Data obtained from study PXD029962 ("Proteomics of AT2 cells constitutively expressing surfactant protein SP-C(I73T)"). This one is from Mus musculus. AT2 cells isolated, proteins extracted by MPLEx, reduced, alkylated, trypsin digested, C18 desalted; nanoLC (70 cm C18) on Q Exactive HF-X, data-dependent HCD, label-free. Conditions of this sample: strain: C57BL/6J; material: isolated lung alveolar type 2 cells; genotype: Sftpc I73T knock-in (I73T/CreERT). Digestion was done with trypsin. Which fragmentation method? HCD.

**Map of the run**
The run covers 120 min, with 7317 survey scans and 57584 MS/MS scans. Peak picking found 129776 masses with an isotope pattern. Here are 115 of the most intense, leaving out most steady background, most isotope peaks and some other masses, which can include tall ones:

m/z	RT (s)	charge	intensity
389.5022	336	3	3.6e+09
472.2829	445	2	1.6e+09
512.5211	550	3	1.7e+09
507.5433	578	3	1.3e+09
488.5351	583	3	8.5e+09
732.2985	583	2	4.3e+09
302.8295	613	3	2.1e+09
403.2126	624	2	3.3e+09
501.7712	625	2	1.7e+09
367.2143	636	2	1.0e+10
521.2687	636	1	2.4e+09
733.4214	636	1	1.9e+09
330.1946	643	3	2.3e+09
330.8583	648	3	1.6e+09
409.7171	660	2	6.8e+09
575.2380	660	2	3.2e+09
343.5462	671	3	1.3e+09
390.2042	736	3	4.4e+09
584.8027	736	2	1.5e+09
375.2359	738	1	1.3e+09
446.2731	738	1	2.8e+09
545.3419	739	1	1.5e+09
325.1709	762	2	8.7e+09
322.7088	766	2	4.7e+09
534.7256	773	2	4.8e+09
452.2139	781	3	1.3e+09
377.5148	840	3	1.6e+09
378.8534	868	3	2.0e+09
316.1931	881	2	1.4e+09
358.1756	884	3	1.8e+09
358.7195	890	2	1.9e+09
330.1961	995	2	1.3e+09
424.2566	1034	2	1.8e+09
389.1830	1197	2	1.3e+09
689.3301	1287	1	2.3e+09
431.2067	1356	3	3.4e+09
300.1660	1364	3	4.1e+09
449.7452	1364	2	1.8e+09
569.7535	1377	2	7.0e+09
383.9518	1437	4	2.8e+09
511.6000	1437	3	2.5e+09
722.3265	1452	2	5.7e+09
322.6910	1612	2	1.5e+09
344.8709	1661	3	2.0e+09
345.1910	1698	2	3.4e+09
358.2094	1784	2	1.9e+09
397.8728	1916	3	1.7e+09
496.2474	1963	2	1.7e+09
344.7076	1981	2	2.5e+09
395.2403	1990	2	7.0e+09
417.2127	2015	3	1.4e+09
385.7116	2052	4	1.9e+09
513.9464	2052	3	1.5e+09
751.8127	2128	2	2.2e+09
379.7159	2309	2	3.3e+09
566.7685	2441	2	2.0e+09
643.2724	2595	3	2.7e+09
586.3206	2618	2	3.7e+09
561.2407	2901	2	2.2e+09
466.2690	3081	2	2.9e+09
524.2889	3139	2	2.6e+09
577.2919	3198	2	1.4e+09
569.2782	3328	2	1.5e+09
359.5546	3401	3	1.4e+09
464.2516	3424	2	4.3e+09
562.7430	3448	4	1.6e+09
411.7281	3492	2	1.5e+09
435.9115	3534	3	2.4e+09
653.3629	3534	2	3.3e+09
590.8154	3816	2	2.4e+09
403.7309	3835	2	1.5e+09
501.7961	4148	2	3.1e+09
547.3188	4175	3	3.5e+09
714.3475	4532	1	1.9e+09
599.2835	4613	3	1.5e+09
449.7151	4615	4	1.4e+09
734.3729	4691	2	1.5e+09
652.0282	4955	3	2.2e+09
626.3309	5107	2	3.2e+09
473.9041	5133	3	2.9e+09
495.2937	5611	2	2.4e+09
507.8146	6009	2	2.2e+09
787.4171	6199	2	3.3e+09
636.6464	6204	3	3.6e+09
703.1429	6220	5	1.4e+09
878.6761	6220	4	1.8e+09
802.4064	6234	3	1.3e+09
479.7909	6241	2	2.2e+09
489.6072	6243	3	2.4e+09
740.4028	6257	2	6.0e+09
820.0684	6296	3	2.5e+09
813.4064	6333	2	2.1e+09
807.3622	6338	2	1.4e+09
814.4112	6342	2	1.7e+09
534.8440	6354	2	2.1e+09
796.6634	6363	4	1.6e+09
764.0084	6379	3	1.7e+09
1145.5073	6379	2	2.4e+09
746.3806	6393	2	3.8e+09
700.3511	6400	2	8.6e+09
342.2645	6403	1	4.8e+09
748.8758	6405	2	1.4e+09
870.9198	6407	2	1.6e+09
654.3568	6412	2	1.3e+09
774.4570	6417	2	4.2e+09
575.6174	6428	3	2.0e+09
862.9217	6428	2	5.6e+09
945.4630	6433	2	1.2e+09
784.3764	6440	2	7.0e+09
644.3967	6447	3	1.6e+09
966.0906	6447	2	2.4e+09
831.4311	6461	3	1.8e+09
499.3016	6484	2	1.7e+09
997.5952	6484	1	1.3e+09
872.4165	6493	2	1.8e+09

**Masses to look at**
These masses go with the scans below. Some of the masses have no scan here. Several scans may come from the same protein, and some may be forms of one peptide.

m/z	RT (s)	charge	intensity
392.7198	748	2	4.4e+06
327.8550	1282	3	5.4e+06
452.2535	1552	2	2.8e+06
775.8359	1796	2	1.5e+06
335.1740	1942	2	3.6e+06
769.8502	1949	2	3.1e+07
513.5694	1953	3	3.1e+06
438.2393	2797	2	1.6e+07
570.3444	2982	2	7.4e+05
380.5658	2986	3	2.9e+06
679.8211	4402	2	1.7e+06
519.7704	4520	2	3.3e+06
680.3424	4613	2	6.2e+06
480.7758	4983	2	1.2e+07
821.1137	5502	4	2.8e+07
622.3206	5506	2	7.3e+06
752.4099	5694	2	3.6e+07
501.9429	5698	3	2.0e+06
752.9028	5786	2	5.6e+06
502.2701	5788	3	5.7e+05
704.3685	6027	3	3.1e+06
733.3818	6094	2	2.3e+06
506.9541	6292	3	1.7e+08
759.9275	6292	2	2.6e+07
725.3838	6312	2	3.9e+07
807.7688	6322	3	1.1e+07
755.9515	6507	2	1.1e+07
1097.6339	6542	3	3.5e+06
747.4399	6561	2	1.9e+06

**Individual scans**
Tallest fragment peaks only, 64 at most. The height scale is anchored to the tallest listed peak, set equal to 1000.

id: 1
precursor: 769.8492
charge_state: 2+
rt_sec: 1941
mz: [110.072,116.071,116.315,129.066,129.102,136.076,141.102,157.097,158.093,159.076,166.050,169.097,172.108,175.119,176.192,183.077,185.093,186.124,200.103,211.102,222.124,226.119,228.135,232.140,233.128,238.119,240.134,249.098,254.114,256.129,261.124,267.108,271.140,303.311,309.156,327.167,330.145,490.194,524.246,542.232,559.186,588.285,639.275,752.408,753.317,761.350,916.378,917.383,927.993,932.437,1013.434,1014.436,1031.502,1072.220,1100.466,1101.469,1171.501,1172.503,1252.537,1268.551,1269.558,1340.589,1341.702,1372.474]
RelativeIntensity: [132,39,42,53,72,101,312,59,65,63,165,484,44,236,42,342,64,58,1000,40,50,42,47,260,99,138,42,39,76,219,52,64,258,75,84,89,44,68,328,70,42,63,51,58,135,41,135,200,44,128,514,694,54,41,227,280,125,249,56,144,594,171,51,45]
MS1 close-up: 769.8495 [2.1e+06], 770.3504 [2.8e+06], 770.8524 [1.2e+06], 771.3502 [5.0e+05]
Suggested sequence: AQAPASPYNDYEGR
Conf.: 99%
From: Retinoic acid-induced protein 3 (Gprc5a, Q8BHL4)
Ion assignments:
136.076: immonium Y
141.102: int. AP-CO
157.097: int. SP-CO
158.093: y1-NH3
159.076: int. AS
169.097: int. AP
172.108: a2
175.119: y1
183.077: b2-NH3
185.093: int. SP
200.103: b2
232.140: y2
233.128: int. PY-CO
238.119: int. PAS-H2O
240.134: int. APA
254.114: b3-NH3
256.129: int. PAS
261.124: int. PY
271.140: b3
327.167: int. APAS
490.194: int. PYND
524.246: y4
639.275: y5
753.317: y6
916.378: y7
1013.434: y8
1100.466: y9
1101.469: y9 13C
1171.501: y10
1268.551: y11

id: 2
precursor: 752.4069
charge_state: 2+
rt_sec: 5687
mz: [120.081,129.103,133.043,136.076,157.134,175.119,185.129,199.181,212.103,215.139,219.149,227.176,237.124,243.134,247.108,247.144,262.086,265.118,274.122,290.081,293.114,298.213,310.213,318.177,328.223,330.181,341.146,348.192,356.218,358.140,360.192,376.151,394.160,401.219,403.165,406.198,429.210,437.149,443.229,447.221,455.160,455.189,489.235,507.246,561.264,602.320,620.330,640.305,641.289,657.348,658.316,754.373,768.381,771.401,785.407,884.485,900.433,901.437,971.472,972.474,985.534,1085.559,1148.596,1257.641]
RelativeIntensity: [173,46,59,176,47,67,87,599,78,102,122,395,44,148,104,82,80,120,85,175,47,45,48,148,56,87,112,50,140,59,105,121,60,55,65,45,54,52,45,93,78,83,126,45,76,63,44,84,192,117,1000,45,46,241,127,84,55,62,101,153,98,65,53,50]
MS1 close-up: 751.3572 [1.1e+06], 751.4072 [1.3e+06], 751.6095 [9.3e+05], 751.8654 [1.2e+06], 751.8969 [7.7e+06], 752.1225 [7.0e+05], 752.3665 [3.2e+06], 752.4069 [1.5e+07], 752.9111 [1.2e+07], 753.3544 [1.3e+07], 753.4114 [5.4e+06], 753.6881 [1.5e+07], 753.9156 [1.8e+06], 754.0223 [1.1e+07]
Suggested sequence: ILEYTLLPNENGK
Conf.: 99%
From: BPI fold-containing family B member 1 (Bpifb1, Q61114)
Ion assignments:
129.103: y1-H2O
136.076: immonium Y
199.181: a2
212.103: int. PN
215.139: int. TL
227.176: b2
237.124: int. YT-CO
243.134: int. LE
247.108: int. YT-H2O
265.118: int. YT
293.114: int. EY
318.177: y3
328.223: a3
341.146: int. PNE
356.218: b3
376.151: int. EYT-H2O
394.160: int. EYT
406.198: int. LEY
429.210: y4-H2O
447.221: y4
455.189: int. PNEN
507.246: int. LEYT
561.264: y5
602.320: b5-H2O
620.330: b5
640.305: y6-H2O
641.289: y6-NH3
658.316: y6
754.373: y7-NH3
771.401: y7
884.485: y8
985.534: y9
1148.596: y10

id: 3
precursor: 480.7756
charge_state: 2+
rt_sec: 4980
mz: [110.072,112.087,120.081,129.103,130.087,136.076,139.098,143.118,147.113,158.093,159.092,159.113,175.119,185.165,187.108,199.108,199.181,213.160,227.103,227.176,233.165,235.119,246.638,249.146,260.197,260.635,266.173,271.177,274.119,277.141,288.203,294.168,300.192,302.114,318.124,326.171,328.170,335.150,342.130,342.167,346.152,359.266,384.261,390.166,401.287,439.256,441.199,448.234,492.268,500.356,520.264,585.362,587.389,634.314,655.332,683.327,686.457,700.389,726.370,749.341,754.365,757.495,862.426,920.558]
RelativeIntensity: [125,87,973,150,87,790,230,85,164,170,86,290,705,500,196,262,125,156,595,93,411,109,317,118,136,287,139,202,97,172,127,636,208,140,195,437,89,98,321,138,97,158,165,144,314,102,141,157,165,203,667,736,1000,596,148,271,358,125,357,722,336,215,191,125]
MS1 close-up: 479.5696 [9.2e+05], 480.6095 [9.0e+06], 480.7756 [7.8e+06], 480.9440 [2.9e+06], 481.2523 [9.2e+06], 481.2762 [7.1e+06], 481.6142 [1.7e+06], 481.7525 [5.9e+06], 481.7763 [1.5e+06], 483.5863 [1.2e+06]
Suggested sequence: LFDPEVLK
Conf.: 99%
From: BPI fold-containing family B member 1 (Bpifb1, Q61114)
Ion assignments:
120.081: immonium F
129.103: y1-H2O
130.087: y1-NH3
147.113: y1
233.165: a2
260.197: y2
359.266: y3
585.362: y5
700.389: y6
Likely interfering peptide: RHPEYAVSVLLR (3+), giving y1 175.119, y2 288.203, b2 294.168, y3 401.287, y4 500.356, b4 520.264, y5 587.389, b5 683.327, y6 686.457, b6 754.365, y7 757.495, y8 920.558

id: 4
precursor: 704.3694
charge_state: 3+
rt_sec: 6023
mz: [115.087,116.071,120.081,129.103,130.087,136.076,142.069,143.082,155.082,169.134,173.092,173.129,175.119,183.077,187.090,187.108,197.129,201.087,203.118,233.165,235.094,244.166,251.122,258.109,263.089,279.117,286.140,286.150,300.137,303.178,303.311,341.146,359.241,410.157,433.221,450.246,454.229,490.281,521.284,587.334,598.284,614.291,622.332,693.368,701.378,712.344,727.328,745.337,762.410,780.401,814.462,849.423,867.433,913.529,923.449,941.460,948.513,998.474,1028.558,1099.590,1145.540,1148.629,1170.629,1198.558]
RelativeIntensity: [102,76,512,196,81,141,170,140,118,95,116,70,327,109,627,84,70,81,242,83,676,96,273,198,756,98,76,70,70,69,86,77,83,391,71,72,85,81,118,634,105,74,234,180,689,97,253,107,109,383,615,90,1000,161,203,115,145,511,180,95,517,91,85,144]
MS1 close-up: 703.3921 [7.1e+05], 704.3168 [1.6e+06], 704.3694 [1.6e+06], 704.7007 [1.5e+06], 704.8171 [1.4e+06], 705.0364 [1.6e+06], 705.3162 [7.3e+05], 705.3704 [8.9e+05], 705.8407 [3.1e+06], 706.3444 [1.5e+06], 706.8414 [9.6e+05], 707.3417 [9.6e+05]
Suggested sequence: EAGTKEEPVAADVINPMALR
Conf.: 99%
From: U4/U6.U5 tri-snRNP-associated protein 1 (Sart1, Q9Z315)
Ion assignments:
173.092: a2
175.119: y1
183.077: b2-H2O
201.087: b2
258.109: b3
286.140: int. ADV
300.137: b6-NH3(2+)
341.146: b4-H2O
359.241: y3
454.229: int. PVAAD
490.281: y4
587.334: y5
598.284: b6-H2O
701.378: y6
727.328: b7-H2O
745.337: b7
814.462: y7
913.529: y8
923.449: b9-H2O
941.460: b9
1028.558: y9
1099.590: y10
1170.629: y11
1198.558: b12
Likely interfering peptide: MMFMSSATAFQR (2+), giving b2 263.089, y2 303.178, b3 410.157, y3 450.246, y4 521.284, y5 622.332, y6 693.368, y7 780.401, y8 867.433, y9 998.474, y10 1145.540

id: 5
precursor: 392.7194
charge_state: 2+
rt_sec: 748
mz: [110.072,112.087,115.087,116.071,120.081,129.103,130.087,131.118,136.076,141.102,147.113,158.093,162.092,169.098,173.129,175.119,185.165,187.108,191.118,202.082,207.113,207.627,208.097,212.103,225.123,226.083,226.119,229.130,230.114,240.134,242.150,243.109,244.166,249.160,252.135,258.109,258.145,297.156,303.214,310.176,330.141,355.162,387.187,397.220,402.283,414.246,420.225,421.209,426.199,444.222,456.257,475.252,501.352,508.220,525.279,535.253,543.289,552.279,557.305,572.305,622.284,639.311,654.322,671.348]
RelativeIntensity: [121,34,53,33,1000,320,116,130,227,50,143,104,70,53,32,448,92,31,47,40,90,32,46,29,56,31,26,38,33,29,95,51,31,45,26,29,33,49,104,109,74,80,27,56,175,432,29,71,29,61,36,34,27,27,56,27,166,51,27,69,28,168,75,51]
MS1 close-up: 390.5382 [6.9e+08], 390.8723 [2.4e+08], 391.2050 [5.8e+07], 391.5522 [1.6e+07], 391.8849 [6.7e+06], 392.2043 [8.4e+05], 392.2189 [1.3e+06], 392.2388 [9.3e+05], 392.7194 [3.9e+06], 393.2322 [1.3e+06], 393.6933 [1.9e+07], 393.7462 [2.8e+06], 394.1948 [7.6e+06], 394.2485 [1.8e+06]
Suggested sequence: LQEPAAR
Conf.: 98%
From: Acyl-Coenzyme A dehydrogenase family, member 12 (Acad12, D3Z7X0)
Ion assignments:
112.087: immonium R-NH3
158.093: y1-NH3
175.119: y1
207.627: y4(2+)
225.123: b2-NH3
229.130: y2-NH3
240.134: int. PAA
242.150: b2
355.162: int. QEP
397.220: y4-NH3
414.246: y4
426.199: int. QEPA
525.279: y5-H2O
543.289: y5
654.322: y6-NH3
671.348: y6

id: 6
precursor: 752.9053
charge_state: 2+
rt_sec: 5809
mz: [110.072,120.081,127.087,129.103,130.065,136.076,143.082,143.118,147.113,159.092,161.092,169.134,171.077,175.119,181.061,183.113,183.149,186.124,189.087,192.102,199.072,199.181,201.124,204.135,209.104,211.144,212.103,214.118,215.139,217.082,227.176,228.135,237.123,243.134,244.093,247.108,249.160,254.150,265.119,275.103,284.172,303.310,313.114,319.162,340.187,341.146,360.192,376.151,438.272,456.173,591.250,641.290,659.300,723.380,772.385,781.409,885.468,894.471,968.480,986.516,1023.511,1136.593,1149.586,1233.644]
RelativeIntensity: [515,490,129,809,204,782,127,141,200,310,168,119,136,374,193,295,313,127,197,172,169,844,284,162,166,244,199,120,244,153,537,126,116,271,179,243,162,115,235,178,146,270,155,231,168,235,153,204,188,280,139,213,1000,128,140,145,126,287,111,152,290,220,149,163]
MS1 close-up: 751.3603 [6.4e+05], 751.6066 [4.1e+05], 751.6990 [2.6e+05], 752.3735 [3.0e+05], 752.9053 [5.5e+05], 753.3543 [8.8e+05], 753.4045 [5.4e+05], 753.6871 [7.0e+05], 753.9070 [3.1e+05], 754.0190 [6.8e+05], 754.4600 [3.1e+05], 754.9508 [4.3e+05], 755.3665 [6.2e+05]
Relative to scan 2, this peptide measures about 1.00 Da heavier. The peaks in common include scan 2's b2. Moved by the same mass: scan 2's y6 to 659.300, y7 to 772.385, y8 to 885.468, y9 to 986.516, y10 to 1149.586.
Suggested sequence: ILEYTLLPNEN[Deamidated]GK
Conf.: 90%
From: BPI fold-containing family B member 1 (Bpifb1, Q61114)
Ion assignments:
129.103: y1-H2O
136.076: immonium Y
147.113: y1
186.124: y2-H2O
199.181: a2
204.135: y2
227.176: b2
319.162: y3
341.146: int. PNE
438.272: int. LLPN
456.173: int. PNEN[Deamidated]
641.290: y6-H2O
659.300: y6
772.385: y7
885.468: y8
986.516: y9
1149.586: y10

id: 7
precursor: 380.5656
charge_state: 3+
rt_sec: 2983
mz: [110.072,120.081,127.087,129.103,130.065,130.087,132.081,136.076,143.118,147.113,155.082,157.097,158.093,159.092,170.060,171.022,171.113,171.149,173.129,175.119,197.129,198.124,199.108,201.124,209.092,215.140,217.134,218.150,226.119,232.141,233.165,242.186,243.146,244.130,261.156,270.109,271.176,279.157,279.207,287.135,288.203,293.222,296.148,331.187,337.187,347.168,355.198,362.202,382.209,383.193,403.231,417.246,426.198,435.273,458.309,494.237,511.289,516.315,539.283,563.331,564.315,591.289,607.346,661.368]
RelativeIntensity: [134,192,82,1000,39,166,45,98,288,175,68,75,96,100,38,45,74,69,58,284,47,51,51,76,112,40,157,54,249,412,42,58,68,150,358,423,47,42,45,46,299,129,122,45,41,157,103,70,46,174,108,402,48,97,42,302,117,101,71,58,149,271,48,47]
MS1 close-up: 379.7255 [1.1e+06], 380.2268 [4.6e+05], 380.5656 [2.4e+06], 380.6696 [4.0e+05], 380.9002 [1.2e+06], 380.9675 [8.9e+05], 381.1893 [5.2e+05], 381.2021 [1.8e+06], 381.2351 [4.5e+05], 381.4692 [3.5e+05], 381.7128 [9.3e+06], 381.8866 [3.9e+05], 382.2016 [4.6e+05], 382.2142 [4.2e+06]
Suggested sequence: LKPGDLVGVNK
Conf.: 90%
Ion assignments:
129.103: y1-H2O
130.087: y1-NH3
147.113: y1
242.186: b2
243.146: y2-H2O
244.130: y2-NH3
261.156: y2
417.246: y4
511.289: b5
516.315: y5
607.346: b6-NH3

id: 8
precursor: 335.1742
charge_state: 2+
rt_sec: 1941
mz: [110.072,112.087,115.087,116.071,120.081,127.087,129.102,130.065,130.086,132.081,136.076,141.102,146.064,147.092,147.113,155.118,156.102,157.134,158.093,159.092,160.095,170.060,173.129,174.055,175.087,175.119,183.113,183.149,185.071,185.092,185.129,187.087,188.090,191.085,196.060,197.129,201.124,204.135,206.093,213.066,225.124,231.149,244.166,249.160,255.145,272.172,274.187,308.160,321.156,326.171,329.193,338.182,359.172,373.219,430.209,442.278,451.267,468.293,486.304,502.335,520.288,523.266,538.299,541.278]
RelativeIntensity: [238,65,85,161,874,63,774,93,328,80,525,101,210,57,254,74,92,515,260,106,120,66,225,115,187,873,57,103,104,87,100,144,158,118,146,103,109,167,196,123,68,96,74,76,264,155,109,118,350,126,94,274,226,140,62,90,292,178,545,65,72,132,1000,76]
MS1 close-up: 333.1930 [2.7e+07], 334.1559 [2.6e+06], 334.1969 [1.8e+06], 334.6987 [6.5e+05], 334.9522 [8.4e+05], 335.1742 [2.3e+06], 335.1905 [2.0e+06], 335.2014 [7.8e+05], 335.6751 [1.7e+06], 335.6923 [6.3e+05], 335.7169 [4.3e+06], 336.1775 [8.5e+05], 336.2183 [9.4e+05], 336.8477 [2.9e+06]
Suggested sequence: unidentified

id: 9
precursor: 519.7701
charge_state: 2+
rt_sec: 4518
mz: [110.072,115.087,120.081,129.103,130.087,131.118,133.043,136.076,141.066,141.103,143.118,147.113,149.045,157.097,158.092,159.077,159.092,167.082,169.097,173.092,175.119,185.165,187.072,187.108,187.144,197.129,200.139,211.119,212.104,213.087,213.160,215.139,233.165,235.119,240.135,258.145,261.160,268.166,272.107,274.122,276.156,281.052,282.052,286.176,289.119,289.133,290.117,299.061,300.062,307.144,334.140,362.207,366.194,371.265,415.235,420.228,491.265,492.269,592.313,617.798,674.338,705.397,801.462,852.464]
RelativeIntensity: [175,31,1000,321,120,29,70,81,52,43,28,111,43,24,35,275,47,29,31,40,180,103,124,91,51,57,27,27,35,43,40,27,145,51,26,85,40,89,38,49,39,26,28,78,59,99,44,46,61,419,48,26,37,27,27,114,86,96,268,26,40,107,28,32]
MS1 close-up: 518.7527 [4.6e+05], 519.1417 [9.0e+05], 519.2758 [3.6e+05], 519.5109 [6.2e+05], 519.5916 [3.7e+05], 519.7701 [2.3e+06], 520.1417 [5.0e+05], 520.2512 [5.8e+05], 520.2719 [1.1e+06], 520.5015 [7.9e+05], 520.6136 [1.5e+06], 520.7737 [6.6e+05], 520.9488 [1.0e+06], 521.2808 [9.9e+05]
Suggested sequence: DAFITAIC[Carbamidomethyl]K
Conf.: 99%
From: Protein MON2 homolog (Mon2, Q80TL7)
Ion assignments:
120.081: immonium F
129.103: y1-H2O
130.087: y1-NH3
133.043: immonium C(cam)
147.113: y1
159.077: a2
173.092: int. TA
187.072: b2
187.144: int. IT-CO
197.129: int. IT-H2O
215.139: int. IT
233.165: int. FI-CO
261.160: int. FI
268.166: int. ITA-H2O
274.122: int. IC[Carbamidomethyl]
286.176: int. ITA
289.133: y2-H2O
290.117: y2-NH3
307.144: y2
334.140: b3
362.207: int. FIT
420.228: y3
491.265: y4
592.313: y5
705.397: y6
852.464: y7

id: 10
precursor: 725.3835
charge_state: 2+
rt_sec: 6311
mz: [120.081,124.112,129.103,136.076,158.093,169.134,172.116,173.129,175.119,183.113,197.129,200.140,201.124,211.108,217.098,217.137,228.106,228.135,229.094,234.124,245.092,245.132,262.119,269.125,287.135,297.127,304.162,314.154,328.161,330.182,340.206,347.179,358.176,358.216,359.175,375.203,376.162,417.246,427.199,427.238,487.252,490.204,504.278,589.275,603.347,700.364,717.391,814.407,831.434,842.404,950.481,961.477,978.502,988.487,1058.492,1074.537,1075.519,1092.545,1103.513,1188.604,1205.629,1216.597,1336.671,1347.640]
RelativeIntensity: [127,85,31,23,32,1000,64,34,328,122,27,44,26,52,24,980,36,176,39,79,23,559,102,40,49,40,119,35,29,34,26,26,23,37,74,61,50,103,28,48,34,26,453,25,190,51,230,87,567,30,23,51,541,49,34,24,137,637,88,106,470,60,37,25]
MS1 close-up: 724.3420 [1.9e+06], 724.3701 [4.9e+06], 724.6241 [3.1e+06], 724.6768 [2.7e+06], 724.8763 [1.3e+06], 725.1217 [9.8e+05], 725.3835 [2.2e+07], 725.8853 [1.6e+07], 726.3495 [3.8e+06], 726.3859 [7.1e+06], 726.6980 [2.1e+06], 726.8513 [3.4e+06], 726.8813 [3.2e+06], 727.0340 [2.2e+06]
Suggested sequence: LMLNFNNVSIER
Conf.: 99%
From: BPI fold-containing family B member 1 (Bpifb1, Q61114)
Ion assignments:
120.081: immonium F
158.093: y1-NH3
173.129: int. SI-CO
175.119: y1
183.113: int. SI-H2O
200.140: int. LN-CO
201.124: int. SI
217.137: a2
228.135: int. LN
229.094: int. NN
234.124: int. NF-CO
245.132: b2
262.119: int. NF
287.135: y2-NH3
304.162: y2
328.161: int. NNV
340.206: b3-H2O
358.216: b3
359.175: int. MLN
375.203: int. LNF
376.162: int. NFN
417.246: y3
487.252: y4-NH3
490.204: int. NFNN
504.278: y4
603.347: y5
700.364: y6-NH3
717.391: y6
814.407: y7-NH3
831.434: y7
961.477: y8-NH3
978.502: y8
1074.537: y9-H2O
1075.519: y9-NH3
1092.545: y9
1188.604: y10-NH3
1205.629: y10
1336.671: y11

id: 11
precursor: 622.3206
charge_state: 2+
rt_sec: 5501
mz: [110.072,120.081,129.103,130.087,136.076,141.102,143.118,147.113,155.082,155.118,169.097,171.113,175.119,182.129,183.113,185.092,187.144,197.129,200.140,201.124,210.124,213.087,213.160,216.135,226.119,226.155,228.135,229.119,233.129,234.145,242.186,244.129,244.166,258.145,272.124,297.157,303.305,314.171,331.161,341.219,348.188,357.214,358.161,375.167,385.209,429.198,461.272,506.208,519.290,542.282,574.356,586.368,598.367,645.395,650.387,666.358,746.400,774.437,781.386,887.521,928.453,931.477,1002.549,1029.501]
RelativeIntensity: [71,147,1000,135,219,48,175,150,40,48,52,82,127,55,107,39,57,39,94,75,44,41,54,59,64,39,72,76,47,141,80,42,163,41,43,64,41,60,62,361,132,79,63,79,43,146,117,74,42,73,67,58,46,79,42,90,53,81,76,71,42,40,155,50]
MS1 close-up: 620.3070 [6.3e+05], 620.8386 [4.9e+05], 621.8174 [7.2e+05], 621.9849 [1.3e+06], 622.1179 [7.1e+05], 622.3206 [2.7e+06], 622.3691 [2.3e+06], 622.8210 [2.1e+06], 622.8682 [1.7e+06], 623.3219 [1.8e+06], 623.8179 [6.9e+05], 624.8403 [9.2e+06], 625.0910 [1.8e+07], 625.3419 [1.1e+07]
Suggested sequence: ITTFDFSGVTR
Conf.: 90%
From: Leucine-rich repeat-containing protein 51 (Lrrc51, Q9DAK8)
Ion assignments:
120.081: immonium F
175.119: y1
187.144: a2
197.129: b2-H2O
519.290: y5
666.358: y6
781.386: y7
928.453: y8
1029.501: y9

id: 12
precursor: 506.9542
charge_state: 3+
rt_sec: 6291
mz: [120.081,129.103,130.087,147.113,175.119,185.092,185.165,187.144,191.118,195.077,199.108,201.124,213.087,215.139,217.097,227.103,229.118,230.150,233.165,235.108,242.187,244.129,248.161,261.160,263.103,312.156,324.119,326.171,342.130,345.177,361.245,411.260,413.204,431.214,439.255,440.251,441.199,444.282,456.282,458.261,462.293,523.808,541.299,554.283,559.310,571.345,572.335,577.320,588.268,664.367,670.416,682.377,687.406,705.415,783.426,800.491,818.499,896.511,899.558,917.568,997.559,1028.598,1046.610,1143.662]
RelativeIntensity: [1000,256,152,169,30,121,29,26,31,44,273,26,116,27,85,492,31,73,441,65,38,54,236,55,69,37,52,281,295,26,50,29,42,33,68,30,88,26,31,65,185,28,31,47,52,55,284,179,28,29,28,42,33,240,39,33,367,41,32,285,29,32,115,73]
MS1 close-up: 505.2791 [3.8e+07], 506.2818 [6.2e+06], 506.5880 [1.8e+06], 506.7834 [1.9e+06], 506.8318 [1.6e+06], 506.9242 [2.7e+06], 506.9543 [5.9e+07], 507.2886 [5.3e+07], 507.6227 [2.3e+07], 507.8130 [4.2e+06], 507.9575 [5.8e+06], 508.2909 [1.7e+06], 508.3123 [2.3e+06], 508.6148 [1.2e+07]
Against scan 3, the neutral mass is about 558.30 Da heavier. The peaks in common include that scan's y1. Shifted by that mass: scan 3's y2 to 818.499 (y7 here), y3 to 917.568 (y8 here), y5 to 1143.662 (y10 here).
Suggested sequence: LFDPEVLKDTLTK
Conf.: 99%
From: BPI fold-containing family B member 1 (Bpifb1, Q61114)
Ion assignments:
120.081: immonium F
129.103: y1-H2O
130.087: y1-NH3
147.113: y1
185.092: int. DP-CO
187.144: int. TL-CO
199.108: int. PE-CO
201.124: int. EV-CO
213.087: int. DP
215.139: int. TL
227.103: int. PE
229.118: int. EV
230.150: y2-H2O
233.165: a2
235.108: int. FD-CO
242.187: int. LK
244.129: int. KD
248.161: y2
261.160: b2
263.103: int. FD
324.119: int. DPE-H2O
326.171: int. PEV
342.130: int. DPE
345.177: int. KDT
361.245: y3
431.214: int. DTLT
439.255: int. PEVL
441.199: int. DPEV
444.282: y4-H2O
456.282: int. VLKD
458.261: int. LKDT
462.293: y4
523.808: y9(2+)
559.310: y5-H2O
572.335: y10(2+)
577.320: y5
682.377: int. PEVLKD
687.406: y6-H2O
705.415: y6
800.491: y7-H2O
818.499: y7
899.558: y8-H2O
917.568: y8
1028.598: y9-H2O
1046.610: y9
1143.662: y10

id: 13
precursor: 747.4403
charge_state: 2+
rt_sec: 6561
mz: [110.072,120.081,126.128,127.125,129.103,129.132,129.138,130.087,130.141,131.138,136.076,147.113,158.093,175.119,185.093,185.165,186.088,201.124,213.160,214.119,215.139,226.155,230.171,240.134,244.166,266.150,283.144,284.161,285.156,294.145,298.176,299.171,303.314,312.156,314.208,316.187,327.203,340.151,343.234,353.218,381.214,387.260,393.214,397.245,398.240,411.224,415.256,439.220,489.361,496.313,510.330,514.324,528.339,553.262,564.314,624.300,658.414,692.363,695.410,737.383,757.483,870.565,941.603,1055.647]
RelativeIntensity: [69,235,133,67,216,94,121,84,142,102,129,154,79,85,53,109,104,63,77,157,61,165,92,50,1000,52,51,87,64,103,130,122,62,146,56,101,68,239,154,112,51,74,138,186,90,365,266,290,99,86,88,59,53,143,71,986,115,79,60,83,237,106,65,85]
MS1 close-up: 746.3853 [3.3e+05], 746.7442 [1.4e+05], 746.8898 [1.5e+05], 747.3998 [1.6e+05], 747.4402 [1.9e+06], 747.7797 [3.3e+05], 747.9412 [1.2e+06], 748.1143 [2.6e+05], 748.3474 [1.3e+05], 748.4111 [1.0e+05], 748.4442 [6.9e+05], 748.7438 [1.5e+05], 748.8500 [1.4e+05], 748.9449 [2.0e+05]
Suggested sequence: [Gln->pyro-Glu]-QDLVNAIVTTLVPK
Conf.: 90%
From: BPI fold-containing family B member 1 (Bpifb1, Q61114)
Ion assignments:
129.103: y1-H2O
130.087: y1-NH3
147.113: y1
158.093: int. NA-CO
185.165: int. LV-CO
186.088: int. NA
201.124: int. VT
213.160: int. LV
214.119: int. VN
215.139: int. TL
226.155: y2-H2O
244.166: y2
285.156: int. VNA
298.176: int. TTL-H2O
299.171: int. NAI
312.156: a3
314.208: int. IVT
316.187: int. TTL
327.203: int. LVN
340.151: b3
343.234: y3
398.240: int. LVNA
411.224: a4
415.256: int. IVTT
439.220: b4
553.262: b5
624.300: b6
658.414: y6
737.383: b7
757.483: y7
870.565: y8
941.603: y9
1055.647: y10

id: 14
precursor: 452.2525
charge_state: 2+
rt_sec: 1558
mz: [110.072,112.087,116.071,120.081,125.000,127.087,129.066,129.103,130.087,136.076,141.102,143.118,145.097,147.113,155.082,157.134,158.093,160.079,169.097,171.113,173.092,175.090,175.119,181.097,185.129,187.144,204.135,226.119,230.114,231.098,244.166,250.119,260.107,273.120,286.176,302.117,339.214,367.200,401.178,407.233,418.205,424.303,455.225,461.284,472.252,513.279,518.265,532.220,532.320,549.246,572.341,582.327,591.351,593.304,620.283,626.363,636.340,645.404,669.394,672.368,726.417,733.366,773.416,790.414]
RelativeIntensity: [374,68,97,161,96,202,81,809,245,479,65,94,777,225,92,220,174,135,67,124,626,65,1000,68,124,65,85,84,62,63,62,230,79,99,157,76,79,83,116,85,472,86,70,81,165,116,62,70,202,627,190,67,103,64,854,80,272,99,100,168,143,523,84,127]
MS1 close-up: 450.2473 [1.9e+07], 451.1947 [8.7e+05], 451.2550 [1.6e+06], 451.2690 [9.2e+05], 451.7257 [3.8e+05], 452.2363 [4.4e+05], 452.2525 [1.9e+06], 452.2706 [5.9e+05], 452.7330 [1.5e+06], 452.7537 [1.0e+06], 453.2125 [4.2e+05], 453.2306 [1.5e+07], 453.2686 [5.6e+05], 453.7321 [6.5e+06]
Suggested sequence: LGPTQM[Oxidation]LK
Conf.: 90%
From: BPI fold-containing family B member 1 (Bpifb1, Q61114)
Ion assignments:
129.103: y1-H2O
130.087: y1-NH3
143.118: a2
147.113: y1
171.113: b2
367.200: y6(2+)
407.233: y3
518.265: y4-NH3
572.341: y5-CH4SO
636.340: y5
669.394: y6-CH4SO
726.417: y7-CH4SO
790.414: y7
Likely interfering peptide: TALAMGADR (2+), giving b2 173.092, y1 175.119, b3 286.176, y4 418.205, y5 549.246, y6 620.283, y7 733.366

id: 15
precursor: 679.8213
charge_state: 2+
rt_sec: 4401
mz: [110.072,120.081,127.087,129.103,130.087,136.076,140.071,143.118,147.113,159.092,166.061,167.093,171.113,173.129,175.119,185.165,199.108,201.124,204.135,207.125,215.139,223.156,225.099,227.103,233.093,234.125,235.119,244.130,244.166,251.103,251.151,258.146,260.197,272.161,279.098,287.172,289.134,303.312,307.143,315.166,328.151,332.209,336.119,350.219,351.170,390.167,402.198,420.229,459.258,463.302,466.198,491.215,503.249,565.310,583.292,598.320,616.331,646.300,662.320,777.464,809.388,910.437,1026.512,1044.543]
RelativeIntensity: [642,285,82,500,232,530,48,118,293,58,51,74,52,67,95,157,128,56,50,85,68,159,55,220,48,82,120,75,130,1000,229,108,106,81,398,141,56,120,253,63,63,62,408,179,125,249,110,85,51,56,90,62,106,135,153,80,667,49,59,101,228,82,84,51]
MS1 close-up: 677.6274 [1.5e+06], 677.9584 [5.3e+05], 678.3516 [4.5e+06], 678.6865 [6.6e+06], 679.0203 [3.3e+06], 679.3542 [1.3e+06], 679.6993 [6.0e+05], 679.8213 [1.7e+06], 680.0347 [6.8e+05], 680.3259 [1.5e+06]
Suggested sequence: DYGITPEYIC[Carbamidomethyl]K
Conf.: 99%
From: Enkurin (Enkur, Q6SP97)
Ion assignments:
129.103: y1-H2O
130.087: y1-NH3
136.076: immonium Y
147.113: y1
251.103: a2
272.161: int. GIT
279.098: b2
289.134: y2-H2O
307.143: y2
328.151: int. TPE
336.119: b3
390.167: int. PEY
420.229: y3
491.215: int. TPEY
503.249: int. PEYI
583.292: y4
809.388: y6
910.437: y7

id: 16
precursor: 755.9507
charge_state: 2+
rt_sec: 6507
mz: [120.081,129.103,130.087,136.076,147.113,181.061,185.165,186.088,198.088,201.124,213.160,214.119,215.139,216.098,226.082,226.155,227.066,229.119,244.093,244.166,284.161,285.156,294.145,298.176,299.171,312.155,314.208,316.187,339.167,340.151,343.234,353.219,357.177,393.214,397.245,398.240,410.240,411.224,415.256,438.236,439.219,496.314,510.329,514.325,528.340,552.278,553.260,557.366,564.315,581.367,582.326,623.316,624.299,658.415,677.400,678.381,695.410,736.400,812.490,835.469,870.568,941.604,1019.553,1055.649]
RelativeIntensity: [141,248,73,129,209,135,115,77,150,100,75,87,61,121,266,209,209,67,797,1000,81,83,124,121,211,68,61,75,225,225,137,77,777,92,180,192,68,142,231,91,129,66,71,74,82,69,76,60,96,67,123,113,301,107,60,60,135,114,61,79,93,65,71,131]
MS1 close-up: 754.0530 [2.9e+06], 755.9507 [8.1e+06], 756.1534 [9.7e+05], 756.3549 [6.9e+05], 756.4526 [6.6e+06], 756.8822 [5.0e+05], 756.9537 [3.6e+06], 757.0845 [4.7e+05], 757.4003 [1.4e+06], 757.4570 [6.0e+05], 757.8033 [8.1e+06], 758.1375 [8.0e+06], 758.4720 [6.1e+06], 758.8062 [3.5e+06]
Compared with scan 13, this peptide measures about 17.02 Da heavier. Recurring here: scan 13's y1, y2, y3, y6, y8, y9 and y10. Moved by the same mass: that scan's b3 to 357.177.
Suggested sequence: QDLVNAIVTTLVPK
Conf.: 99%
From: BPI fold-containing family B member 1 (Bpifb1, Q61114)
Ion assignments:
129.103: y1-H2O
130.087: y1-NH3
147.113: y1
185.165: int. LV-CO
186.088: int. NA
201.124: int. VT
213.160: int. LV
214.119: int. VN
215.139: int. TL
216.098: a2
226.082: b2-H2O
226.155: y2-H2O
227.066: b2-NH3
229.119: int. DL
244.093: b2
244.166: y2
285.156: int. VNA
298.176: int. TTL-H2O
299.171: int. NAI
314.208: int. IVT
316.187: int. TTL
339.167: b3-H2O
340.151: b3-NH3
343.234: y3
357.177: b3
398.240: int. LVNA
415.256: int. IVTT
438.236: b4-H2O
439.219: b4-NH3
552.278: b5-H2O
553.260: b5-NH3
557.366: y5
623.316: b6-H2O
624.299: b6-NH3
658.415: y6
736.400: b7-H2O
835.469: b8-H2O
870.568: y8
941.604: y9
1055.649: y10

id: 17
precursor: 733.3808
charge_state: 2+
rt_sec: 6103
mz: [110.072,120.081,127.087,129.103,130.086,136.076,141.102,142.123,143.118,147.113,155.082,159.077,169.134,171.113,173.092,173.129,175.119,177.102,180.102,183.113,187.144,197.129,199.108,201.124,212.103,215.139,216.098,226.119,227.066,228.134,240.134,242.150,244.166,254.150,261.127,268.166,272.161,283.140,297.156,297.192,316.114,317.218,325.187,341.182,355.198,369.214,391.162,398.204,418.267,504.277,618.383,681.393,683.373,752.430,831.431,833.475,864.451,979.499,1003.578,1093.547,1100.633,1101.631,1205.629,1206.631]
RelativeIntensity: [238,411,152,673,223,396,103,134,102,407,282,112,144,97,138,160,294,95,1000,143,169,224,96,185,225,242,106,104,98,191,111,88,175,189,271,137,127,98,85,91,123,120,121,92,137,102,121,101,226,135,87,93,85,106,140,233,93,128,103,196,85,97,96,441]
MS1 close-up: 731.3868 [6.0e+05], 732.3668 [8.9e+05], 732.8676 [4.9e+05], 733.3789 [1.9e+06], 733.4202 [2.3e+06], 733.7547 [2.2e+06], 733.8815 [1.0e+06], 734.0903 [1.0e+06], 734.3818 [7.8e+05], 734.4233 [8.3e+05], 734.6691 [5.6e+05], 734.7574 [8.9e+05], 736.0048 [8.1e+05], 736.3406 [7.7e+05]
Compared with scan 10, the neutral mass is about 15.99 Da heavier. The peaks in common include scan 10's y1, y4, y7 and y10. Moved by the same mass: that scan's b2 to 261.127.
Suggested sequence: LM[Oxidation]LNFNNVSIER
Conf.: 90%
From: BPI fold-containing family B member 1 (Bpifb1, Q61114)
Ion assignments:
120.081: immonium F
175.119: y1
197.129: b2-CH4SO
261.127: b2
504.277: y4
831.431: y7
1205.629: y10
Likely interfering peptide: LTGTVGVAAVTAGPGLTNTVTAVK (3+), giving y1 147.113, b2 215.139, b3 272.161, y3 317.218, y4 418.267, y6 618.383, y8 833.475, y10 1003.578, y11 1100.633

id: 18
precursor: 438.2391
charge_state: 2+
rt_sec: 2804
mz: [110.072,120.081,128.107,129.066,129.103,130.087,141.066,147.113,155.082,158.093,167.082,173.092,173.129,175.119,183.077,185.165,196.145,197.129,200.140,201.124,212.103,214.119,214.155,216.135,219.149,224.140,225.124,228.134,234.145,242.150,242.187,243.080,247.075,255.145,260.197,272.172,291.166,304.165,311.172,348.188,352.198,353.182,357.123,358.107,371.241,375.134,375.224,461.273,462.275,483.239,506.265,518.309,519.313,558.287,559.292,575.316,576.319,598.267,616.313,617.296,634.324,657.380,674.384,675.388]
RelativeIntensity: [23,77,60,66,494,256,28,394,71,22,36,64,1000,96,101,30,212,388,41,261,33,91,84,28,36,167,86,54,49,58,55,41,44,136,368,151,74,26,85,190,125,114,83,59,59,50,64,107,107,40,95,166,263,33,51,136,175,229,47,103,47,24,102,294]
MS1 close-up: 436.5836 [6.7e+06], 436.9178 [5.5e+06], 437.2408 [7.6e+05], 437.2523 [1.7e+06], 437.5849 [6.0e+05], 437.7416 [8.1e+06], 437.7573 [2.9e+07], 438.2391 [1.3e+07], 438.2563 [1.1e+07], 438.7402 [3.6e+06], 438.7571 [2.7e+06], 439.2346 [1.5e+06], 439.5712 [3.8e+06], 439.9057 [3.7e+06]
Suggested sequence: QLQMDIK
Conf.: 99%
From: BPI fold-containing family B member 1 (Bpifb1, Q61114)
Ion assignments:
129.103: y1-H2O
130.087: y1-NH3
147.113: y1
214.155: a2
224.140: b2-H2O
225.124: b2-NH3
242.150: b2
242.187: y2-H2O
260.197: y2
352.198: b3-H2O
353.182: b3-NH3
375.134: int. QMD
375.224: y3
483.239: b4-H2O
506.265: y4
598.267: b5-H2O
616.313: y5-H2O
617.296: y5-NH3
634.324: y5

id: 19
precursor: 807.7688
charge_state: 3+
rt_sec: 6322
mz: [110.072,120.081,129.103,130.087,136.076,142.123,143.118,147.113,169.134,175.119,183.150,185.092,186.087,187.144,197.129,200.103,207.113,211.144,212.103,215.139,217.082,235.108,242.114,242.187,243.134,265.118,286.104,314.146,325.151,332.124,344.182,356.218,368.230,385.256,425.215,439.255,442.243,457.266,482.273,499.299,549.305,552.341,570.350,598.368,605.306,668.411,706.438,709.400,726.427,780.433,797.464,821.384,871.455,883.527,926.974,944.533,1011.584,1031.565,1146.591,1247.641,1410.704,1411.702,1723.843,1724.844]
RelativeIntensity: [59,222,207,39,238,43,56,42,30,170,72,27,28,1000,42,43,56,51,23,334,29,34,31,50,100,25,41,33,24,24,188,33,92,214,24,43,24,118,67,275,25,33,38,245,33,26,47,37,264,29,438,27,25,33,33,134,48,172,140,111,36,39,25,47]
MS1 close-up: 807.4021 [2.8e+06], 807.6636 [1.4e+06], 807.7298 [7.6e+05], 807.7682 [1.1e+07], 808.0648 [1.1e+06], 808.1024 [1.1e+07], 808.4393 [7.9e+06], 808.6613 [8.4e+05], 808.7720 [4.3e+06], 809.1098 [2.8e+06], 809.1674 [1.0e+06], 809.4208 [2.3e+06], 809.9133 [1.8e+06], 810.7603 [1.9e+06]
Suggested sequence: TIELLKGQQYTDSFAQVNPLR
Conf.: 99%
From: Glutathione S-transferase theta-3 (Gstt3, Q99L20)
Ion assignments:
120.081: immonium F
136.076: immonium Y
175.119: y1
183.150: int. PL-CO
186.087: int. GQ
187.144: a2
197.129: b2-H2O
200.103: int. AQ
207.113: int. SF-CO
211.144: int. PL
212.103: int. NP
215.139: b2
217.082: int. TD
235.108: int. SF
242.187: int. LK
243.134: int. IE
265.118: int. YT
314.146: int. GQQ
344.182: b3
356.218: int. IEL
368.230: y3-NH3
385.256: y3
439.255: b4-H2O
442.243: int. KGQQ
457.266: b4
482.273: y4-NH3
499.299: y4
552.341: b5-H2O
570.350: b5
598.368: y5
709.400: y6-NH3
726.427: y6
780.433: y7-NH3
797.464: y7
883.527: b8
944.533: y8
1011.584: b9
1031.565: y9
1146.591: y10
1247.641: y11
1410.704: y12
1411.702: y12 13C
1723.843: y15
1724.844: y15 13C

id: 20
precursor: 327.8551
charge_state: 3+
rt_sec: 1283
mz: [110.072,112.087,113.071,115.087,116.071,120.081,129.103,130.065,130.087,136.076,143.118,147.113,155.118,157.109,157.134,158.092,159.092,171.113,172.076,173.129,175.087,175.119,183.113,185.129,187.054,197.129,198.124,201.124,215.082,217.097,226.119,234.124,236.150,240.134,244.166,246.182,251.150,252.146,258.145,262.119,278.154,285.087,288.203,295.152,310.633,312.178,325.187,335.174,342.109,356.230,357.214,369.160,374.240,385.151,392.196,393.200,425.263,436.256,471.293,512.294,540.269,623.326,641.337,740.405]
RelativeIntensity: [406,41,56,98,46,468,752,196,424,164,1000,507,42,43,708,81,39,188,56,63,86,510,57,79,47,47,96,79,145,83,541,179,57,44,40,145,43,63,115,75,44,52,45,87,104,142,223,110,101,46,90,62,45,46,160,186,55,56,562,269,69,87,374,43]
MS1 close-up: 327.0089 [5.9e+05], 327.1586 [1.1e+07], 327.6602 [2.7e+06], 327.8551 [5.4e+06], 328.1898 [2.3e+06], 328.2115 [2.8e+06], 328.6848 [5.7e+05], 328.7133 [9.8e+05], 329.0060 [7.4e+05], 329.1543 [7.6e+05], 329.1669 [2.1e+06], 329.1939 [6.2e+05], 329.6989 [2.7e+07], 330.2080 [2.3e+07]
Suggested sequence: AVAVESIHR
Conf.: 99%
From: Protein MON2 homolog (Mon2, Q80TL7)
Ion assignments:
110.072: immonium H
112.087: immonium R-NH3
143.118: a2
157.109: y1-H2O
158.092: y1-NH3
171.113: b2
175.119: y1
295.152: y2-NH3
312.178: y2
425.263: y3
512.294: y4
623.326: y5-H2O
641.337: y5
740.405: y6

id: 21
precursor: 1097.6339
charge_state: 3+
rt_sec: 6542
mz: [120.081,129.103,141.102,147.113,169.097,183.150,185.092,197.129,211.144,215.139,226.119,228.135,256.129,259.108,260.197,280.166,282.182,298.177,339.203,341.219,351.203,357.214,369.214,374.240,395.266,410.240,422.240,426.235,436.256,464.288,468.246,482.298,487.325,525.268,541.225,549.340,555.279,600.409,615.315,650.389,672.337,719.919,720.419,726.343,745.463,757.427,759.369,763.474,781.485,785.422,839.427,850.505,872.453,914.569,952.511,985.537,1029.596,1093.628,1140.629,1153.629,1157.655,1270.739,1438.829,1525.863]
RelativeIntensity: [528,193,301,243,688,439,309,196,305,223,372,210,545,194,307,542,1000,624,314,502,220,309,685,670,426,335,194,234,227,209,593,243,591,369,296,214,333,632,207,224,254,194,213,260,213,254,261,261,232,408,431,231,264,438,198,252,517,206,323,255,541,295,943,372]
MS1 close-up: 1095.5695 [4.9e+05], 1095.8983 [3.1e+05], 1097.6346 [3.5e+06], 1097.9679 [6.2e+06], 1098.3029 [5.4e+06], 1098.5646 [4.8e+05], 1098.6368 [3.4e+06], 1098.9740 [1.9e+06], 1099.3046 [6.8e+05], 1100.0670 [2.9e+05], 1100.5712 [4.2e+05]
Suggested sequence: LTTAPIALSPGALEFGLLSPAIQDSNILLNLK
Conf.: 90%
From: BPI fold-containing family B member 1 (Bpifb1, Q61114)
Ion assignments:
120.081: immonium F
129.103: y1-H2O
141.102: int. AP-CO
147.113: y1
169.097: int. AP
183.150: int. PI-CO
185.092: int. SP
197.129: b2-H2O
211.144: int. PI
215.139: b2
226.119: int. PGA
228.135: int. NI
256.129: int. SPA
260.197: y2
282.182: int. API
298.177: b3-H2O
339.203: int. PGAL
341.219: int. NIL
357.214: y3-NH3
369.214: b4-H2O
374.240: y3
395.266: int. PIAL
410.240: int. PAIQ
468.246: int. PGALE
482.298: int. PIALS
487.325: y4
525.268: int. PAIQD
600.409: y5
615.315: int. PGALEF
650.389: b7-H2O
719.919: y13(2+)
720.419: y13(2+) 13C
763.474: b8-H2O
781.485: b8
850.505: b9-H2O
914.569: y8
1029.596: y9
1093.628: b12
1140.629: y10-NH3
1157.655: y10
1270.739: y11
1438.829: y13
1525.863: y14

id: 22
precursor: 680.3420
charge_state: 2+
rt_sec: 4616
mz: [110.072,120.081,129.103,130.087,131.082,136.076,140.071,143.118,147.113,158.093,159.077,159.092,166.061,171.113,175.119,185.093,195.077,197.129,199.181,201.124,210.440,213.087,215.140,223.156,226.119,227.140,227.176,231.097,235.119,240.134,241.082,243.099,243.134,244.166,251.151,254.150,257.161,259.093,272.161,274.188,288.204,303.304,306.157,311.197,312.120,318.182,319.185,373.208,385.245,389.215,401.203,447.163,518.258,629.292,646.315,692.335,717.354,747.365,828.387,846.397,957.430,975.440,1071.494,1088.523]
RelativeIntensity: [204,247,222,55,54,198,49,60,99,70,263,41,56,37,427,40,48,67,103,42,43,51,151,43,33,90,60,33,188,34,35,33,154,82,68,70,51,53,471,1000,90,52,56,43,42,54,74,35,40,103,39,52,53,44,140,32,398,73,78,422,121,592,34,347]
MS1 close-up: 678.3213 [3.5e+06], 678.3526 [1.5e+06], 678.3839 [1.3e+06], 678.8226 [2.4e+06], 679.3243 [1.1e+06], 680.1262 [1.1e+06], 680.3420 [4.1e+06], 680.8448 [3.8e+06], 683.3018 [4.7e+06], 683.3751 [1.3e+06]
Suggested sequence: TGLLEEAQEDVR
Conf.: 99%
From: Cilia- and flagella-associated protein 57 (Cfap57, Q9D180)
Ion assignments:
131.082: a2
143.118: int. GL-CO
158.093: y1-NH3
159.077: b2
171.113: int. GL
175.119: y1
199.181: int. LL-CO
215.140: int. LE-CO
227.176: int. LL
231.097: int. EE-CO
241.082: int. EE-H2O
243.134: int. LE
244.166: a3
254.150: b3-H2O
257.161: y2-NH3
259.093: int. EE
272.161: b3
274.188: y2
385.245: b4
389.215: y3
518.258: y4
629.292: y5-NH3
646.315: y5
717.354: y6
828.387: y7-H2O
846.397: y7
957.430: y8-H2O
975.440: y8
1071.494: y9-NH3
1088.523: y9

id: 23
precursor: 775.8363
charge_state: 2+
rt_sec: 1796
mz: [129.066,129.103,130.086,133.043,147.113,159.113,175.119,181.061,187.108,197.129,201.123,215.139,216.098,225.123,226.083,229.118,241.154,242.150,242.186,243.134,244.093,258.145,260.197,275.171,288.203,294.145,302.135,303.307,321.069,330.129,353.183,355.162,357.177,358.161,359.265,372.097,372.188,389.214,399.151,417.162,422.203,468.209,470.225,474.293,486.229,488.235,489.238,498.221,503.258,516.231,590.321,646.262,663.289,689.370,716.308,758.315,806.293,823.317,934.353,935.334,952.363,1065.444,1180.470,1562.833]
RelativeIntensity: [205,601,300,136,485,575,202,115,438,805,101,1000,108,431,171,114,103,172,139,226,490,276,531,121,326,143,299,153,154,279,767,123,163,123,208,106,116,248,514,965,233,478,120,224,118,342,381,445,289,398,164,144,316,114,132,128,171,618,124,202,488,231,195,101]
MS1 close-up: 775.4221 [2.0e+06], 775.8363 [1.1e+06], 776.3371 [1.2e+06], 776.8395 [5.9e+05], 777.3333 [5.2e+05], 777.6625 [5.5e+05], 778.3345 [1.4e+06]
Suggested sequence: ELQDLEC[Carbamidomethyl]C[Carbamidomethyl]NNQK
Conf.: 99%
From: Cilia- and flagella-associated protein 57 (Cfap57, Q9D180)
Ion assignments:
129.103: y1-H2O
130.086: y1-NH3
133.043: immonium C(cam)
147.113: y1
215.139: a2
225.123: b2-H2O
243.134: b2
258.145: y2-NH3
275.171: y2
353.183: b3-H2O
357.177: int. LQD
358.161: int. DLE
372.188: y3-NH3
389.214: y3
468.209: b4-H2O
503.258: y4
646.262: y5-NH3
663.289: y5
806.293: y6-NH3
823.317: y6
934.353: y7-H2O
935.334: y7-NH3
952.363: y7
1065.444: y8
1180.470: y9

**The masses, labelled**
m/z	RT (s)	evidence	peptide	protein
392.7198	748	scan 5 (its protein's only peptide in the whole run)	LQEPAAR	Acad12 (rests on one peptide)
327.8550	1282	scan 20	AVAVESIHR	Mon2
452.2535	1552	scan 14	LGPTQM[Oxidation]LK	Bpifb1
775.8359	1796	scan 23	ELQDLEC[Carbamidomethyl]C[Carbamidomethyl]NNQK	Cfap57
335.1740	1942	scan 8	unknown	-
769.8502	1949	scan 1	AQAPASPYNDYEGR	Gprc5a
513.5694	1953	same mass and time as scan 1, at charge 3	AQAPASPYNDYEGR	Gprc5a
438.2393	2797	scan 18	QLQMDIK	Bpifb1
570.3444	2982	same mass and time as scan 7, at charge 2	LKPGDLVGVNK	-
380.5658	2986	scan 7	LKPGDLVGVNK	-
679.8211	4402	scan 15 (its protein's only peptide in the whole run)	DYGITPEYIC[Carbamidomethyl]K	Enkur (rests on one peptide)
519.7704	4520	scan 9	DAFITAIC[Carbamidomethyl]K	Mon2
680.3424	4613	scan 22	TGLLEEAQEDVR	Cfap57
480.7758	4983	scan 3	LFDPEVLK	Bpifb1
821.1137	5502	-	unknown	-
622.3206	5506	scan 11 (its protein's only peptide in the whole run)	ITTFDFSGVTR	Lrrc51 (rests on one peptide)
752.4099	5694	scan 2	ILEYTLLPNENGK	Bpifb1
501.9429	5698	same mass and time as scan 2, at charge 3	ILEYTLLPNENGK	Bpifb1
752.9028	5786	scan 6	ILEYTLLPNEN[Deamidated]GK	Bpifb1
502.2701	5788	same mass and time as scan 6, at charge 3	ILEYTLLPNEN[Deamidated]GK	Bpifb1
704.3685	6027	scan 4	EAGTKEEPVAADVINPMALR	Sart1
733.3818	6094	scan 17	LM[Oxidation]LNFNNVSIER	Bpifb1
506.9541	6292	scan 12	LFDPEVLKDTLTK	Bpifb1
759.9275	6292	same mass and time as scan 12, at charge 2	LFDPEVLKDTLTK	Bpifb1
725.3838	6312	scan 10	LMLNFNNVSIER	Bpifb1
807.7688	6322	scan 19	TIELLKGQQYTDSFAQVNPLR	Gstt3
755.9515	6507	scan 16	QDLVNAIVTTLVPK	Bpifb1
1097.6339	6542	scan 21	LTTAPIALSPGALEFGLLSPAIQDSNILLNLK	Bpifb1
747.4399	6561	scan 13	[Gln->pyro-Glu]-QDLVNAIVTTLVPK	Bpifb1

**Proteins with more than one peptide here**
- Scans 2, 3, 6, 10, 12, 13, 14, 16, 17, 18 and 21: 8 peptides of BPI fold-containing family B member 1 (Bpifb1, Q61114). These scans cover residues 217-248, 285-298, 315-321, 331-338, 394-405 and 415-440 of its 474 residues.
- Scans 9 and 20: 2 peptides of Protein MON2 homolog (Mon2, Q80TL7). These scans cover residues 352-360 and 599-607 of its 1715 residues.
- Scans 22 and 23: 2 peptides of Cilia- and flagella-associated protein 57 (Cfap57, Q9D180). These scans cover residues 775-786 and 838-849 of its 1249 residues.